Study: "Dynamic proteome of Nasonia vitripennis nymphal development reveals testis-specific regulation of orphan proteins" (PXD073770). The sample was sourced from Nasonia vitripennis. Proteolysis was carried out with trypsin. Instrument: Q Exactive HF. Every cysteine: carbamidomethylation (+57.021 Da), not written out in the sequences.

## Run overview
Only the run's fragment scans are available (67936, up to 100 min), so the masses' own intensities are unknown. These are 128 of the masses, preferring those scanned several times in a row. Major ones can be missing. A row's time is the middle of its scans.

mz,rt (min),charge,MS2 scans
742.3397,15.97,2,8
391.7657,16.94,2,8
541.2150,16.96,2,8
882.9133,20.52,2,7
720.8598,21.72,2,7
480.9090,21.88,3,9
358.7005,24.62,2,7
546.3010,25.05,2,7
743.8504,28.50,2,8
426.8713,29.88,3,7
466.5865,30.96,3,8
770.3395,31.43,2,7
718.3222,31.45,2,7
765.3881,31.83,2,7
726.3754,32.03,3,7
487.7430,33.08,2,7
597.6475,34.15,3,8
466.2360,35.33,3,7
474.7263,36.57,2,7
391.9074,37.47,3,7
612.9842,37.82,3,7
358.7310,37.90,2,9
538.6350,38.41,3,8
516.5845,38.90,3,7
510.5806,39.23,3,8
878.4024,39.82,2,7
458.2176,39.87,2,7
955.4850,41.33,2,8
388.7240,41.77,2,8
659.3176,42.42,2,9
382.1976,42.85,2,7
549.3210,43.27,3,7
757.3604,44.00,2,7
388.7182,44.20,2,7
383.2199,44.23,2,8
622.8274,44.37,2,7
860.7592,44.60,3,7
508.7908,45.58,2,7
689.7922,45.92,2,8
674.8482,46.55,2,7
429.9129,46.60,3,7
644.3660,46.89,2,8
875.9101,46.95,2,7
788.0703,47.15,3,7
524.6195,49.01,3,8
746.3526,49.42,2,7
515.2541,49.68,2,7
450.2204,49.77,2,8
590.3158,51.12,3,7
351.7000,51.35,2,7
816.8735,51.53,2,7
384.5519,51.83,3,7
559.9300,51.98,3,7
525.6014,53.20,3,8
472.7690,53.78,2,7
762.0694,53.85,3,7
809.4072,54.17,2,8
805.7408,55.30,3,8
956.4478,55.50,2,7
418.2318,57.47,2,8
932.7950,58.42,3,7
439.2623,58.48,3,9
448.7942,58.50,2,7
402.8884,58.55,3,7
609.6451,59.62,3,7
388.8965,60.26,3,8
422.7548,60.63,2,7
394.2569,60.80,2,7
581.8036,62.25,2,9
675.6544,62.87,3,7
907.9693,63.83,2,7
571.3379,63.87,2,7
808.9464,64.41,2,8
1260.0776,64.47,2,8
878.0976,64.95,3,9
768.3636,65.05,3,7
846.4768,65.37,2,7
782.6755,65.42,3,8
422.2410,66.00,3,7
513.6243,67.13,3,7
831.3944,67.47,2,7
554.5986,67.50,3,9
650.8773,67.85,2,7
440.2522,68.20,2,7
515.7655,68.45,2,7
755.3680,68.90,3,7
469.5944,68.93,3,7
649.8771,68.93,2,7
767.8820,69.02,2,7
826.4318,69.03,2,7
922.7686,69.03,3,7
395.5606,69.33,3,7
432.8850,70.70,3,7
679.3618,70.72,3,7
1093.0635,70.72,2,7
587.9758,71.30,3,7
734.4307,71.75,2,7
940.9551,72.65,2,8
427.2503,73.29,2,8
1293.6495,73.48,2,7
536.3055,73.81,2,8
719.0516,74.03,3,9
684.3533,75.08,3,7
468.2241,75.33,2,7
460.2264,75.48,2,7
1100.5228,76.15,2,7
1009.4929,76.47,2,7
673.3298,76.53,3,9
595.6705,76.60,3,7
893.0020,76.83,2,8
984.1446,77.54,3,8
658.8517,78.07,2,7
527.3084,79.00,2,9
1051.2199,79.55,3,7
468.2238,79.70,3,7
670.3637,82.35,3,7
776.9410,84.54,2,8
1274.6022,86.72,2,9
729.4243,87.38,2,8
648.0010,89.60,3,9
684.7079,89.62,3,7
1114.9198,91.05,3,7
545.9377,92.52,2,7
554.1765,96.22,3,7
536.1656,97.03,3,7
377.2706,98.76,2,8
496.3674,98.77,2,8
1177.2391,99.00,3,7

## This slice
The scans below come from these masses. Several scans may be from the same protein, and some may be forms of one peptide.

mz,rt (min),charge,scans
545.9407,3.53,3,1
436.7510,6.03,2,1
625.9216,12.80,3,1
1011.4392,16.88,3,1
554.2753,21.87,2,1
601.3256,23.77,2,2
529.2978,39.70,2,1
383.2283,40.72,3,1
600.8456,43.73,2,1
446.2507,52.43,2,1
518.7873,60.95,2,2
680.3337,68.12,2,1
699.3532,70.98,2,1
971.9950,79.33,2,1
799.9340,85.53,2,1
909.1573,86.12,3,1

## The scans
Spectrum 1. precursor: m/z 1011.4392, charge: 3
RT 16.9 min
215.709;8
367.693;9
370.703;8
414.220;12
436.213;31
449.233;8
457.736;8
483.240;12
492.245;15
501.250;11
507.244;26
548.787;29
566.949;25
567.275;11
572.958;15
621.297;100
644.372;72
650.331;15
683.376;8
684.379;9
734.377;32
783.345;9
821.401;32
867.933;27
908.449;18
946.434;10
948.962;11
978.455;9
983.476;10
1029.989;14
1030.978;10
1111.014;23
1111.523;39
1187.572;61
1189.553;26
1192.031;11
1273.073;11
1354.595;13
Candidates: no peptide assigned

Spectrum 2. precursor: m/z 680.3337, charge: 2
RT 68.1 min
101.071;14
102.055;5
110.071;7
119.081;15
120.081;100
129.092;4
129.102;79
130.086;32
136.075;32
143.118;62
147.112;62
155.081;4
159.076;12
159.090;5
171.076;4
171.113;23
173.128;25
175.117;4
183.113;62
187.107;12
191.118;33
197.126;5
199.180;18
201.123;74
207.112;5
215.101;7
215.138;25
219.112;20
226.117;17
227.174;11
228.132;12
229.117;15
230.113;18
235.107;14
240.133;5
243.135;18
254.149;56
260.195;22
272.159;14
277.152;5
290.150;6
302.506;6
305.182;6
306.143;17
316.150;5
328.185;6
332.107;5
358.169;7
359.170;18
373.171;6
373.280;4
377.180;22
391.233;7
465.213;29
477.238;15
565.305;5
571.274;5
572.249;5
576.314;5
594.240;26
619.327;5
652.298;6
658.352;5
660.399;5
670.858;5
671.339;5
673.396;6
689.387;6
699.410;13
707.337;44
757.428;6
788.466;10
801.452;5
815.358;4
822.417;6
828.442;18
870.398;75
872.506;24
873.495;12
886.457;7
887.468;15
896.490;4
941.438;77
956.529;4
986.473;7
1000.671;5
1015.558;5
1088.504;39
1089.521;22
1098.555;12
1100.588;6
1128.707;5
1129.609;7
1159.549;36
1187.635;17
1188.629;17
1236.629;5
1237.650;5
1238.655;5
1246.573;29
Candidates:
1) ISAFAYLECSAK (prob. 99%)
Peaks accounted for:
ion	m/z
F immonium	120.08
y1-H2O	129.10
y8	941.44
y7	870.40
b2	201.12
b2-H2O	183.11
y1	147.11
b3-H2O	254.15
y6	707.34
y9	1088.50
y10	1159.55
int(AF-CO)	191.12
y1-NH3	130.09
Y immonium	136.08
y11	1246.57
y4	465.21
int(LE-CO)	215.14
a2	173.13
int(SAFA)	377.18
int(AF)	219.11
int(LE)	243.14
int(SAF)	306.14
int(AY)	235.11
b3	272.16
int(SA)	159.08
y3	305.18
int(AFA)	290.15
E immonium	102.06
int(YL)	277.15
y10-H2O++	571.27
int(AY-CO)	207.11

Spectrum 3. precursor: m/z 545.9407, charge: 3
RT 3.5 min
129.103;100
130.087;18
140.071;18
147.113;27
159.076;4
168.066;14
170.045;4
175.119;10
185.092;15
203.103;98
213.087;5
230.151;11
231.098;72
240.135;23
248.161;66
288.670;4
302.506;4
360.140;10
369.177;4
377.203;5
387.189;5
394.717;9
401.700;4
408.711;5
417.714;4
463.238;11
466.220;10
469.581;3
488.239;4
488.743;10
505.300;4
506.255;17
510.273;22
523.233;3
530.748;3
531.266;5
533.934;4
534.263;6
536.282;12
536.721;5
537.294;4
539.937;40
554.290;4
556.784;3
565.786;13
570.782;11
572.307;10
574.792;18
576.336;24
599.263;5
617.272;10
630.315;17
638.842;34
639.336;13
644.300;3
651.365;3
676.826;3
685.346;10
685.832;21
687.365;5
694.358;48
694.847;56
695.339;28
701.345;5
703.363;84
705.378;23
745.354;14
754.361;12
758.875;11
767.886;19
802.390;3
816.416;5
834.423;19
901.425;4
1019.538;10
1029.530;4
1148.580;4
Candidates:
1) KM(ox)LNQWNELRCK (prob. 90%)
Peaks accounted for:
ion	m/z
y1-H2O	129.10
p-H2O+++	539.94
y1	147.11
y4	576.34
y5	705.38
y1-NH3	130.09
b11++	745.35
y11++	754.36
y3	463.24
b7++	466.22
y5-H2O	687.37
y4++	288.67
y6-NH3++	401.70
b8++	530.75
y6-NH3	802.39

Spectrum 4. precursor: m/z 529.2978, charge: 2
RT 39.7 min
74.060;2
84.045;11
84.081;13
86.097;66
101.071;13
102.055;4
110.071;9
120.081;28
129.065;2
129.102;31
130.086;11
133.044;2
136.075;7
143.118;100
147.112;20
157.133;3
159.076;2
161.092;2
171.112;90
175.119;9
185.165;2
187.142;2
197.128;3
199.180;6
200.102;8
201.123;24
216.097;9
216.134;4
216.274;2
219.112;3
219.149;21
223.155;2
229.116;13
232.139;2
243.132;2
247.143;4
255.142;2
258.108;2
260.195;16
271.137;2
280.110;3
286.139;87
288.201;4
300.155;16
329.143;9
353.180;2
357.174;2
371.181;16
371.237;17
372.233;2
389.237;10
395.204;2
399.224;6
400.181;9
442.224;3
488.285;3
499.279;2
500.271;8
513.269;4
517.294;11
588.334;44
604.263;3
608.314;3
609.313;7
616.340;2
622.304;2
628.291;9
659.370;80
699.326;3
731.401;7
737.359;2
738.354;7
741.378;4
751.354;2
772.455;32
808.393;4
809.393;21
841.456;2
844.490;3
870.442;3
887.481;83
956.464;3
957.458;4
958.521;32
Candidates:
1) VADLAAQELK (prob. 99%)
Peaks accounted for:
ion	m/z
a2	143.12
b2	171.11
b3	286.14
y8	887.48
y6	659.37
L/I immonium	86.10
y5	588.33
y7	772.46
y9	958.52
y1-H2O	129.10
int(DL-CO)	201.12
y1	147.11
y2	260.20
int(ADL)	300.16
int(DL)	229.12
Q immonium	101.07
K-NH3 immonium	84.08
y1-NH3	130.09
y4	517.29
E-H2O immonium	84.05
y3	389.24
int(AAQE)	400.18
int(AQE)	329.14
y4-NH3	500.27
int(AQ)	200.10
b4	399.22
E immonium	102.06
int(EL)	243.13
int(QE)	258.11
int(AAQ)	271.14
Probable co-eluting peptide: VFAENVYGR, charge 2, m/z 527.77; its peaks: y1 175.12, y2 232.14, b2 247.14, y3 395.20, y5 608.31, y6 737.36, y7 808.39

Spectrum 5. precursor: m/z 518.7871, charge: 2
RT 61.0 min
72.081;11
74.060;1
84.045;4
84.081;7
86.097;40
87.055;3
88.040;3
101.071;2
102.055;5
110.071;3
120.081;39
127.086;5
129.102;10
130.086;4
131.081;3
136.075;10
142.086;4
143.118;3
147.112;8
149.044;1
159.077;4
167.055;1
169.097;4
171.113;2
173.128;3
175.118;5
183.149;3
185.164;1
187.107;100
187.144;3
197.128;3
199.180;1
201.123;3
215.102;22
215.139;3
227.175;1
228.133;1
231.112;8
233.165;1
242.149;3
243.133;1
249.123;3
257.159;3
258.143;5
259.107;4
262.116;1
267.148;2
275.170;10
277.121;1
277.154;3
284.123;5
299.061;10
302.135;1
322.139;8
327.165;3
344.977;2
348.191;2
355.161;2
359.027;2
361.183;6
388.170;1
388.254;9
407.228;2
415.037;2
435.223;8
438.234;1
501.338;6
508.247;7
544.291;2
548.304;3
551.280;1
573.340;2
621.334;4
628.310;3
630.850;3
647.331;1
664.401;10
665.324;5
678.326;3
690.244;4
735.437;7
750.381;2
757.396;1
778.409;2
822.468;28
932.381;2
Candidates:
1) DVSAYLLQK (prob. 99%)
Peaks accounted for:
ion	m/z
a2	187.11
L/I immonium	86.10
y7	822.47
b2	215.10
V immonium	72.08
y1-H2O	129.10
y2	275.17
Y immonium	136.08
y5	664.40
y3	388.25
int(SAY)	322.14
y1	147.11
int(SAYL)	435.22
y6	735.44
K-NH3 immonium	84.08
y4	501.34
y2-NH3	258.14
b3-H2O	284.12
y1-NH3	130.09
Q-NH3 immonium	84.05
int(SA)	159.08
int(SA-CO)	131.08
y2-H2O	257.16
a1	88.04
int(LQ)	242.15
int(YL)	277.15
int(AYL)	348.19
b4-H2O	355.16
Q immonium	101.07
b3	302.14
int(LL)	227.18
int(LL-CO)	199.18
Probable co-eluting peptide: CKEIFPINFEGAK, charge 3, m/z 518.26; its peaks: y5 551.28, y6 665.32, b5 678.33, y7 778.41

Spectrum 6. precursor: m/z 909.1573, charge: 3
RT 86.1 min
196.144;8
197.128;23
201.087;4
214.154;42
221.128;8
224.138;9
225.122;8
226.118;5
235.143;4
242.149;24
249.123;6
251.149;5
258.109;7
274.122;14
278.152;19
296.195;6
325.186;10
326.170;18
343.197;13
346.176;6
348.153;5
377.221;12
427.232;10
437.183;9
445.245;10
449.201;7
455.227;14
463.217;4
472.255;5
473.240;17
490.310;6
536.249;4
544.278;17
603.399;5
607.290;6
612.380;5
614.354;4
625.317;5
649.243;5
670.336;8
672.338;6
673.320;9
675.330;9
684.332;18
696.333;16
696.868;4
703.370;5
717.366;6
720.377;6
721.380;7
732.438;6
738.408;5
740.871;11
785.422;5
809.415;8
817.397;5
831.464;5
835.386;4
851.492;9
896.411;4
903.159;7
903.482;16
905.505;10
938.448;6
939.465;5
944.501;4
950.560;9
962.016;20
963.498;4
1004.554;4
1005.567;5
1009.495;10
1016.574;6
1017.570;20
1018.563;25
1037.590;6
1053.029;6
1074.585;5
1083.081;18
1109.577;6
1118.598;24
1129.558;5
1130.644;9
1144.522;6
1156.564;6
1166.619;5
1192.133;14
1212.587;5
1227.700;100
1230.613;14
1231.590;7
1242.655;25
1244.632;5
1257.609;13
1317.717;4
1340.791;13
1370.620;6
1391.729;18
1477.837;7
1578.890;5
Candidates:
1) QLTFAEISQETHLPIGEVELLVMK (prob. 99%)
Peaks accounted for:
ion	m/z
y11	1227.70
a2	214.15
y22++	1242.66
y18++	1018.56
b2	242.15
y9	1017.57
y17++	962.02
y2	278.15
b12-H2O++	684.33
b3-NH3	326.17
y19++	1083.08
b4-NH3	473.24
b5-NH3	544.28
p-NH3+++	903.48
b11-H2O	1230.61
y21++	1192.13
y12	1340.79
b3	343.20
y3	377.22
b13-H2O++	740.87
b3-H2O	325.19
b2-H2O	224.14
b6-NH3	673.32
y10	1130.64
b2-NH3	225.12
int(TF-CO)	221.13
int(TFAE)	449.20
y13	1477.84
b11-NH3	1231.59
int(QE)	258.11
p-H2O+++	903.16
int(TF)	249.12
y4	490.31
b19-H2O++	1053.03
y6	732.44
b20-H2O++	1109.58
b6-H2O	672.34
b17-NH3++	939.47
y5	603.40
int(FAE)	348.15
b10-H2O	1129.56
b4-H2O	472.26
b21-NH3++	1166.62
b7-H2O	785.42
y14	1578.89
int(HL)	251.15
int(PIGEVE)	625.32
y11++	614.35
int(AE)	201.09

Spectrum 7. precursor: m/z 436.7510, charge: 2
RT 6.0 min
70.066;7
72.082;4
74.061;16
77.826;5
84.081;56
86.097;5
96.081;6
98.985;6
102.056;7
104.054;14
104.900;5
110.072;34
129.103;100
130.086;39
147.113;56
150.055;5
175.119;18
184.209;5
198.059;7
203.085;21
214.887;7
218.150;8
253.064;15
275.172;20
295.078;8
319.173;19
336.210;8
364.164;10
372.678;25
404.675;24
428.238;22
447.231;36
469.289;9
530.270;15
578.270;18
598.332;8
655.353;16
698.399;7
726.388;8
Candidates:
1) RLAQEGAK (prob. 75%)
Peaks accounted for:
ion	m/z
y1-H2O	129.10
y1	147.11
K-NH3 immonium	84.08
y1-NH3	130.09
p-NH3++	428.24
y3	275.17
b6-H2O++	319.17
b6	655.35
b4	469.29
b5	598.33
y2	218.15
b7	726.39
a7	698.40
E immonium	102.06
L/I immonium	86.10

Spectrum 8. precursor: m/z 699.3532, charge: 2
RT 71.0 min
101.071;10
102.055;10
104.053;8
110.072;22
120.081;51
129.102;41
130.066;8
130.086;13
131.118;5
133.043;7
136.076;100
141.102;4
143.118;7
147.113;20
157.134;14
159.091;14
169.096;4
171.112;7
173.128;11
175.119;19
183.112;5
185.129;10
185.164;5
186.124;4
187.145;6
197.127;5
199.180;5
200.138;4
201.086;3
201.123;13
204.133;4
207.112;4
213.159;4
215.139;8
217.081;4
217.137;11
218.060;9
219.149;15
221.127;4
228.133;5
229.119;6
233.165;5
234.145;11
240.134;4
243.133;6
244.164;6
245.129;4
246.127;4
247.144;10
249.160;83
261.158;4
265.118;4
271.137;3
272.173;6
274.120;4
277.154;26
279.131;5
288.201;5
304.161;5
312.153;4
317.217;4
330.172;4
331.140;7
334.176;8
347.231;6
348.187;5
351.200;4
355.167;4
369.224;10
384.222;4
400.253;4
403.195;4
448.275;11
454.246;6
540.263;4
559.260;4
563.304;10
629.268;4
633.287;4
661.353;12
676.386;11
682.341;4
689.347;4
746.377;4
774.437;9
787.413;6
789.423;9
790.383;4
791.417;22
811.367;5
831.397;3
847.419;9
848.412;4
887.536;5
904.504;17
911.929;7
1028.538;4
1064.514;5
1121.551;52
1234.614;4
Candidates:
1) YLGCIDIDTLSK (prob. 99%)
Peaks accounted for:
ion	m/z
Y immonium	136.08
a2	249.16
y10	1121.55
y1-H2O	129.10
b2	277.15
y7	791.42
y1	147.11
y8	904.50
y1-NH3	130.09
y6	676.39
y2	234.15
y4	448.28
y5	563.30
b3	334.18
C(cam) immonium	133.04
int(LGC)	331.14
y3	347.23
y9	1064.51

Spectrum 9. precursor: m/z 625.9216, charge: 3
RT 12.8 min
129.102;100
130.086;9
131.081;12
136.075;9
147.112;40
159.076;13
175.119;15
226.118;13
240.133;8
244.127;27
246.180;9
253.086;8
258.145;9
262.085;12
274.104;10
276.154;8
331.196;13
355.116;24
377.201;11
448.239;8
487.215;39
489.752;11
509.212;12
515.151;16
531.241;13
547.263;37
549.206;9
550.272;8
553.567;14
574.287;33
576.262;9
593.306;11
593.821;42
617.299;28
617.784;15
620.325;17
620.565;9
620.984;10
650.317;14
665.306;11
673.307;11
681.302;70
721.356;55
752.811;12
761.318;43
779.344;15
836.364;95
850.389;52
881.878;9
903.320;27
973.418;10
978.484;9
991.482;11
Candidates:
1) CGHCPAGYHGNGVSCSR (prob. 99%)
Peaks accounted for:
ion	m/z
y8	836.36
y13++	681.30
y14++	761.32
y9++	487.22
int(GVS)	244.13
b8	903.32
b3	355.12
b4	515.15
y7	779.34
y1	175.12
y15+++	553.57
int(PAG)	226.12
y14-NH3++	752.81
y4	509.21
y6	665.31
y9	973.42
b10++	549.21
Y immonium	136.08

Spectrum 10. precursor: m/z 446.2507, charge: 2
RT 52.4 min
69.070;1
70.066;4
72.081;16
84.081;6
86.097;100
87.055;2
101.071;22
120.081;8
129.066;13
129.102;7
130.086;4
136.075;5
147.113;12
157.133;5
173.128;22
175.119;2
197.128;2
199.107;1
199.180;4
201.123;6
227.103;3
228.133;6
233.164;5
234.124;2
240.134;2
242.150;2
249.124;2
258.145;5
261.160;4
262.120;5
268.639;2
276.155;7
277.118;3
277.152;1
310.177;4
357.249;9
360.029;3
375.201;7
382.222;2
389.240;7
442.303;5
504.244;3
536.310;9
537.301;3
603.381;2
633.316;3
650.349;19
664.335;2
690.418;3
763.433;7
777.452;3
Candidates:
1) GAINFLEK (prob. 99%)
Peaks accounted for:
ion	m/z
L/I immonium	86.10
a2	101.07
y5	650.35
b2	129.07
y1	147.11
y4	536.31
F immonium	120.08
y1-H2O	129.10
int(INF)	375.20
y6	763.43
y3	389.24
y2	276.16
K-NH3 immonium	84.08
int(IN)	228.13
y2-H2O	258.15
int(NF)	262.12
int(FL-CO)	233.16
y1-NH3	130.09
int(FL)	261.16
y5-NH3	633.32
int(NFLE)	504.24
b3	242.15
int(NF-CO)	234.12
y6++	382.22
N immonium	87.06

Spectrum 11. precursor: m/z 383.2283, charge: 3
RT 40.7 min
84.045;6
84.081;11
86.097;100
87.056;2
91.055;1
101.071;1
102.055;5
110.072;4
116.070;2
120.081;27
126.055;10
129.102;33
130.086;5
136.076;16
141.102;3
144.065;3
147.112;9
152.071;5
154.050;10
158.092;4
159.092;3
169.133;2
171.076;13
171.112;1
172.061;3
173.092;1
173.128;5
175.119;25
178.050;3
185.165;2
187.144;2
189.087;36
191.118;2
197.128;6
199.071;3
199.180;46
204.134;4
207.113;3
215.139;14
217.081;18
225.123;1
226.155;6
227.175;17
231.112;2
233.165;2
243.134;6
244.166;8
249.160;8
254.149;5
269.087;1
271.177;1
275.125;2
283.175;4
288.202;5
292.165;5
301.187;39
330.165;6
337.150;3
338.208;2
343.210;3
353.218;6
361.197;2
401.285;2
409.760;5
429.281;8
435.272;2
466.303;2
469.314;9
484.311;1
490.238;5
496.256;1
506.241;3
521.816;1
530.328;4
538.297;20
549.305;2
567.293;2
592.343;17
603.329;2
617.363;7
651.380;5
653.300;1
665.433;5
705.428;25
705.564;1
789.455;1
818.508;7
Candidates:
1) SELLLYKPGK (prob. 99%)
Peaks accounted for:
ion	m/z
L/I immonium	86.10
int(LL-CO)	199.18
y3	301.19
a2	189.09
y1-H2O	129.10
y6	705.43
b2	217.08
y5	592.34
int(LL)	227.18
Y immonium	136.08
int(EL-CO)	215.14
K-NH3 immonium	84.08
y1	147.11
y4	429.28
y7	818.51
E-H2O immonium	84.05
y6++	353.22
int(EL)	243.13
b3	330.17
int(KP)	226.16
int(YK)	292.17
y7++	409.76
y1-NH3	130.09
E immonium	102.06
y3-H2O	283.18
y2	204.13
b2-H2O	199.07
y8++	466.30
int(EL-H2O)	225.12
y9-H2O++	521.82

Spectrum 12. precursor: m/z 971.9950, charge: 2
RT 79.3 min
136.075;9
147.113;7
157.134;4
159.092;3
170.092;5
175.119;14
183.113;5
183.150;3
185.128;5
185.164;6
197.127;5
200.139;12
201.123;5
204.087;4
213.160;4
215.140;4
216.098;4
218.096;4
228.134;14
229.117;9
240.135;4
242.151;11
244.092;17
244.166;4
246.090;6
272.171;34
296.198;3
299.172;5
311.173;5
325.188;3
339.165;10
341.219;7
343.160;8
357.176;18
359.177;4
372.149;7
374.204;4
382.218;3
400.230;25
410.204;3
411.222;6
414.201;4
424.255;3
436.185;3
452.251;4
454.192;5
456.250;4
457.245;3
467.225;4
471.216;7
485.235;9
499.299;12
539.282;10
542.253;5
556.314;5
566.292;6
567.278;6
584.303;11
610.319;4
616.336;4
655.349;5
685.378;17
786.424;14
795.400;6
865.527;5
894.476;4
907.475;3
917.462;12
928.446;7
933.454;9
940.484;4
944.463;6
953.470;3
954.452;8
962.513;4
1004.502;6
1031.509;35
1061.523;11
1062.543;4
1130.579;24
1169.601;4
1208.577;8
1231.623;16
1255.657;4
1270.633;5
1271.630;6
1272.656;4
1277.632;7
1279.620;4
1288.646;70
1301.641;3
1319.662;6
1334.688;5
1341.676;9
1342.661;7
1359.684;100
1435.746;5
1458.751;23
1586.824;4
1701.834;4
Candidates:
1) GAIDQVAGTVNMTWVQPR (prob. 99%)
Peaks accounted for:
ion	m/z
y12	1359.68
y11	1288.65
y8	1031.51
y2	272.17
y3	400.23
y9	1130.58
y13	1458.75
b4	357.18
y5	685.38
int(DQ)	244.09
y10	1231.62
int(QV)	228.13
y6	786.42
y1	175.12
int(QV-CO)	200.14
y7	917.46
y4	499.30
b6	584.30
b3	242.15
b4-H2O	339.17
b5	485.24
y12-H2O	1341.68
int(ID)	229.12
int(DQV)	343.16
y12-NH3	1342.66
y11-NH3	1271.63
b6-H2O	566.29
int(NM)	246.09
b9-H2O	795.40
b6-NH3	567.28
int(TV)	201.12
y11-H2O	1270.63
int(TV-H2O)	183.11
int(AI)	185.13
int(QVA)	299.17
y15	1701.83
int(DQ-CO)	216.10
b5-H2O	467.23
b10-H2O	894.48
int(DQVA)	414.20
int(NM-CO)	218.10
int(AI-CO)	157.13
y14	1586.82
y3-H2O	382.22
W immonium	159.09
int(VQP)	325.19

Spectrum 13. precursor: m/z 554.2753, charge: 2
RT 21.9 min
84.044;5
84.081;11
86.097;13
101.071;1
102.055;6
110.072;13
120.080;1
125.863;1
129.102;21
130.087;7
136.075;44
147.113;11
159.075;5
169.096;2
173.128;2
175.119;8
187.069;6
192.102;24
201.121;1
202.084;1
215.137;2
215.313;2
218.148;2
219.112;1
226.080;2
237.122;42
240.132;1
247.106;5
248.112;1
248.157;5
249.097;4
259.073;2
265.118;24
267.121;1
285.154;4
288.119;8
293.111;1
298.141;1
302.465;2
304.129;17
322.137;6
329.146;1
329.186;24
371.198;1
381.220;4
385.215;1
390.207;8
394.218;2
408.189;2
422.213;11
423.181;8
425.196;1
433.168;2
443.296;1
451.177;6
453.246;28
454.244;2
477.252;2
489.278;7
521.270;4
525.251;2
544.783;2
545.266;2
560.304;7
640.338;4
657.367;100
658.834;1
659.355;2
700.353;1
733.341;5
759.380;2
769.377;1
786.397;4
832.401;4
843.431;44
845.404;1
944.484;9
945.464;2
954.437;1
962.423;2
Candidates:
1) YTGEPAVTNR (prob. 99%)
Peaks accounted for:
ion	m/z
y6	657.37
Y immonium	136.08
y8	843.43
a2	237.12
b2	265.12
y6++	329.19
b3-H2O	304.13
y8++	422.21
y9	944.48
y1	175.12
y3	390.21
int(TGE)	288.12
y4	489.28
y5	560.30
b3	322.14
b4	451.18
E immonium	102.06
int(GE)	187.07
b2-H2O	247.11
E-H2O immonium	84.04
int(TG)	159.08
y7	786.40
y6-NH3	640.34
int(VT-CO)	173.13
p-H2O++	545.27
int(PA)	169.10
b4-H2O	433.17
int(EPA)	298.14
y7-NH3	769.38
int(VT)	201.12

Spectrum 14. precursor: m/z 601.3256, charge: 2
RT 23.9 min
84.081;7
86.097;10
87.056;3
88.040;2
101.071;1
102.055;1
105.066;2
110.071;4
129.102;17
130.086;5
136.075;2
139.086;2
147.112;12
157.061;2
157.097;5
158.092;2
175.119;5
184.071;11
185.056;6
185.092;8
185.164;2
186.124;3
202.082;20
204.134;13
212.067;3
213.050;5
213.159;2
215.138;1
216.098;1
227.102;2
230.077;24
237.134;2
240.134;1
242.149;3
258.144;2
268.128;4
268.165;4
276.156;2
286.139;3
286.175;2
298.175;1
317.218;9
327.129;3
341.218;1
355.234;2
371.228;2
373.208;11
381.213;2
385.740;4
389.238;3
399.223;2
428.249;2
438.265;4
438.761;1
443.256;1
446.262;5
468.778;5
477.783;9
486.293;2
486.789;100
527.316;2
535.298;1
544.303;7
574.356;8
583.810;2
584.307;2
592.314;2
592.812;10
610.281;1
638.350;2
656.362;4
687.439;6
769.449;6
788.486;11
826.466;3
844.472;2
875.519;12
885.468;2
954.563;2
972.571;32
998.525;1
Candidates:
1) NDPSTIKELGK (prob. 99%)
Peaks accounted for:
ion	m/z
y9++	486.79
y9	972.57
b2	230.08
a2	202.08
y1-H2O	129.10
y2	204.13
y8	875.52
y1	147.11
y7	788.49
L/I immonium	86.10
p-NH3++	592.81
y9-H2O++	477.78
y3	317.22
int(PS)	185.09
y5	574.36
y10++	544.30
K-NH3 immonium	84.08
y6	687.44
y4	446.26
b2-NH3	213.05
y1-NH3	130.09
int(PS-CO)	157.10
int(PSTIKE)	656.36
y8++	438.27
int(PST-H2O)	268.13
y7-H2O++	385.74
a1	87.06
y2-H2O	186.12
int(PST)	286.14
b2-H2O	212.07
b3	327.13
y9-H2O	954.56
D immonium	88.04
int(IKE)	371.23
int(KE)	258.14
y4-H2O	428.25
p-H2O++	592.31
int(PSTI)	399.22
int(PSTIK)	527.32
int(TI)	215.14
E immonium	102.06
b6-H2O	610.28
y10-H2O++	535.30
int(KE-H2O)	240.13

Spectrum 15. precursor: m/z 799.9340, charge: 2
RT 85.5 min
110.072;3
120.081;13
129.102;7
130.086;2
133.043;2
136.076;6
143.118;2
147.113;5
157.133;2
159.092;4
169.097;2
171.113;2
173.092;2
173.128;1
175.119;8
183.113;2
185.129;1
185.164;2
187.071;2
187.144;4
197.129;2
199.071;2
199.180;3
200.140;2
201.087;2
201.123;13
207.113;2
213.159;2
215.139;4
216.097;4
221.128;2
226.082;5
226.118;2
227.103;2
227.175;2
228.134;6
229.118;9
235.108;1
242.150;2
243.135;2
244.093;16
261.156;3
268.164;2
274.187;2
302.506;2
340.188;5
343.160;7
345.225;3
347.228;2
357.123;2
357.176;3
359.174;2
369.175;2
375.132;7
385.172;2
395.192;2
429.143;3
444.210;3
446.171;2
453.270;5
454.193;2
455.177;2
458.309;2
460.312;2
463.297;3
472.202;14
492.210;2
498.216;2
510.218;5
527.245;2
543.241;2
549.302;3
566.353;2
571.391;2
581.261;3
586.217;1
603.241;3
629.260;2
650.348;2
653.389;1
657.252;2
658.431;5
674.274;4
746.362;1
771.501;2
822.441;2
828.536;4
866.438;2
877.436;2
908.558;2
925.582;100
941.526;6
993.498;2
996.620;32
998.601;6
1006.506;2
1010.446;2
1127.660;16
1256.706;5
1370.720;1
Candidates:
1) DLNEMAPGLSILAVR (prob. 99%)
Peaks accounted for:
ion	m/z
y9	925.58
y10	996.62
int(NE)	244.09
y11	1127.66
b4	472.20
a2	201.12
b2	229.12
y1	175.12
int(NEM)	375.13
b3	343.16
int(LN)	228.13
y12	1256.71
int(NE-H2O)	226.08
y6	658.43
int(NE-CO)	216.10
y8	828.54
b6	674.27
y9++	463.30
int(IL-CO)	199.18
a4	444.21
b5	603.24
y3	345.23
int(LNE)	357.18
b6-NH3	657.25
int(IL)	227.18
b4-NH3	455.18
int(AP)	169.10
y4	458.31
b10-H2O	1010.45
y2	274.19
int(LA-CO)	157.13
int(GL-CO)	143.12
int(GL)	171.11
int(PGL)	268.16
int(APG)	226.12
y9-NH3	908.56
b4-H2O	454.19
int(NEMA)	446.17
y7	771.50
int(NEM-H2O)	357.12
y5	571.39
int(LN-CO)	200.14
int(LA)	185.13
b5-NH3	586.22

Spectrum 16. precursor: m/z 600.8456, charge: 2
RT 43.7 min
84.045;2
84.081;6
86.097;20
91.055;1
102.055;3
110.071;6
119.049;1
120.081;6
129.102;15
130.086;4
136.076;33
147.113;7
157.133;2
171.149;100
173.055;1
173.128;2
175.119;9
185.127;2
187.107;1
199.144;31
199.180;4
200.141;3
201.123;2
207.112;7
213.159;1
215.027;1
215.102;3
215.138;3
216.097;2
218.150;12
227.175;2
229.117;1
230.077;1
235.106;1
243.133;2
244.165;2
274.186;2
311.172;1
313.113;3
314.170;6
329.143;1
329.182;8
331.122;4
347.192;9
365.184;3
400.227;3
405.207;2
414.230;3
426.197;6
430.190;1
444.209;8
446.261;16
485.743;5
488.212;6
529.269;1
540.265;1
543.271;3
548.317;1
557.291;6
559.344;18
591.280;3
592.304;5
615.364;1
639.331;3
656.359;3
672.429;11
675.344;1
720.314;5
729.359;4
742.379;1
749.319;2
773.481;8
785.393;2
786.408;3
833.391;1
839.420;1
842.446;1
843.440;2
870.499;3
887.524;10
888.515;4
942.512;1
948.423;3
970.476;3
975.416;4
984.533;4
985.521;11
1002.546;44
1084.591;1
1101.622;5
Candidates:
1) VVDNTIIVEAK (prob. 99%)
Peaks accounted for:
ion	m/z
a2	171.15
y9	1002.55
b2	199.14
L/I immonium	86.10
y5	559.34
y4	446.26
y1-H2O	129.10
y2	218.15
y6	672.43
y9-NH3	985.52
y8	887.52
y3	347.19
int(DNTI)	444.21
y7	773.48
y3-H2O	329.18
y1	147.11
b3	314.17
K-NH3 immonium	84.08
y10	1101.62
int(DNT)	331.12
y9-H2O	984.53
int(II-CO)	199.18
y1-NH3	130.09
int(DNT-H2O)	313.11
y2-H2O	200.14
int(VD)	215.10
E immonium	102.06
int(TI)	215.14
y8-NH3	870.50
int(II)	227.18
int(NT)	216.10
y2-NH3	201.12
E-H2O immonium	84.05
int(DN)	230.08
int(VDNT)	430.19
int(VE)	229.12
int(VD-CO)	187.11
int(VDN)	329.14
y10-NH3	1084.59
int(IV)	213.16

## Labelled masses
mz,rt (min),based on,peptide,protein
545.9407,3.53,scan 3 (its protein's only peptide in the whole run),KM(ox)LNQWNELRCK,Uncharacterized protein (A0A7M7LNG8) (rests on one peptide)
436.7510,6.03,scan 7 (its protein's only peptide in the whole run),RLAQEGAK (uncertain),"Dehydrogenase/reductase SDR family member 4 (A0A7M7R5R7), if the peptide is right (rests on one peptide)"
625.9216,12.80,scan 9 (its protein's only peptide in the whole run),CGHCPAGYHGNGVSCSR,Cartilage oligomeric matrix protein (A0A7M7QAD9) (rests on one peptide)
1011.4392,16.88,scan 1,unknown,-
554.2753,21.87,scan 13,YTGEPAVTNR,SHSP domain-containing protein (A0A7M7H0T4)
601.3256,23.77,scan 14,NDPSTIKELGK,Uncharacterized protein (A0A7M7M7X9)
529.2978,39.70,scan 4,VADLAAQELK,26S proteasome non-ATPase regulatory subunit 13 (A0A7M7QNS7)
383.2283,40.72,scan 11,SELLLYKPGK,SHSP domain-containing protein (A0A7M7H0T4)
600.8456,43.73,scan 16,VVDNTIIVEAK,SHSP domain-containing protein (A0A7M7H0T4)
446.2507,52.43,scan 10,GAINFLEK,26S proteasome non-ATPase regulatory subunit 13 (A0A7M7QNS7)
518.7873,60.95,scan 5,DVSAYLLQK,26S proteasome non-ATPase regulatory subunit 13 (A0A7M7QNS7)
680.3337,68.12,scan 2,ISAFAYLECSAK,Uncharacterized protein (A0A7M7M7X9)
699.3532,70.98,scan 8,YLGCIDIDTLSK,26S proteasome non-ATPase regulatory subunit 13 (A0A7M7QNS7)
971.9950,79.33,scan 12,GAIDQVAGTVNMTWVQPR,26S proteasome non-ATPase regulatory subunit 13 (A0A7M7QNS7)
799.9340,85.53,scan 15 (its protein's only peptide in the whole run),DLNEMAPGLSILAVR,Band 7 domain-containing protein (A0A7M7PXH6) (rests on one peptide)
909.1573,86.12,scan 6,QLTFAEISQETHLPIGEVELLVMK,26S proteasome non-ATPase regulatory subunit 13 (A0A7M7QNS7)

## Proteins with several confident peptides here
- Scans 2 and 14: 2 peptides of Uncharacterized protein (100114100, A0A7M7M7X9). These scans cover residues 167-177 and 195-206 of its 368 residues.
- Scans 4, 5, 6, 8, 10 and 12: 6 peptides of 26S proteasome non-ATPase regulatory subunit 13 (A0A7M7QNS7). These scans cover residues 9-17, 99-106, 187-198, 266-275, 298-321 and 330-347 of its 385 residues.
- Scans 11, 13 and 16: 3 peptides of SHSP domain-containing protein (100120896, A0A7M7H0T4). These scans cover residues 43-52, 103-113 and 176-185 of its 217 residues.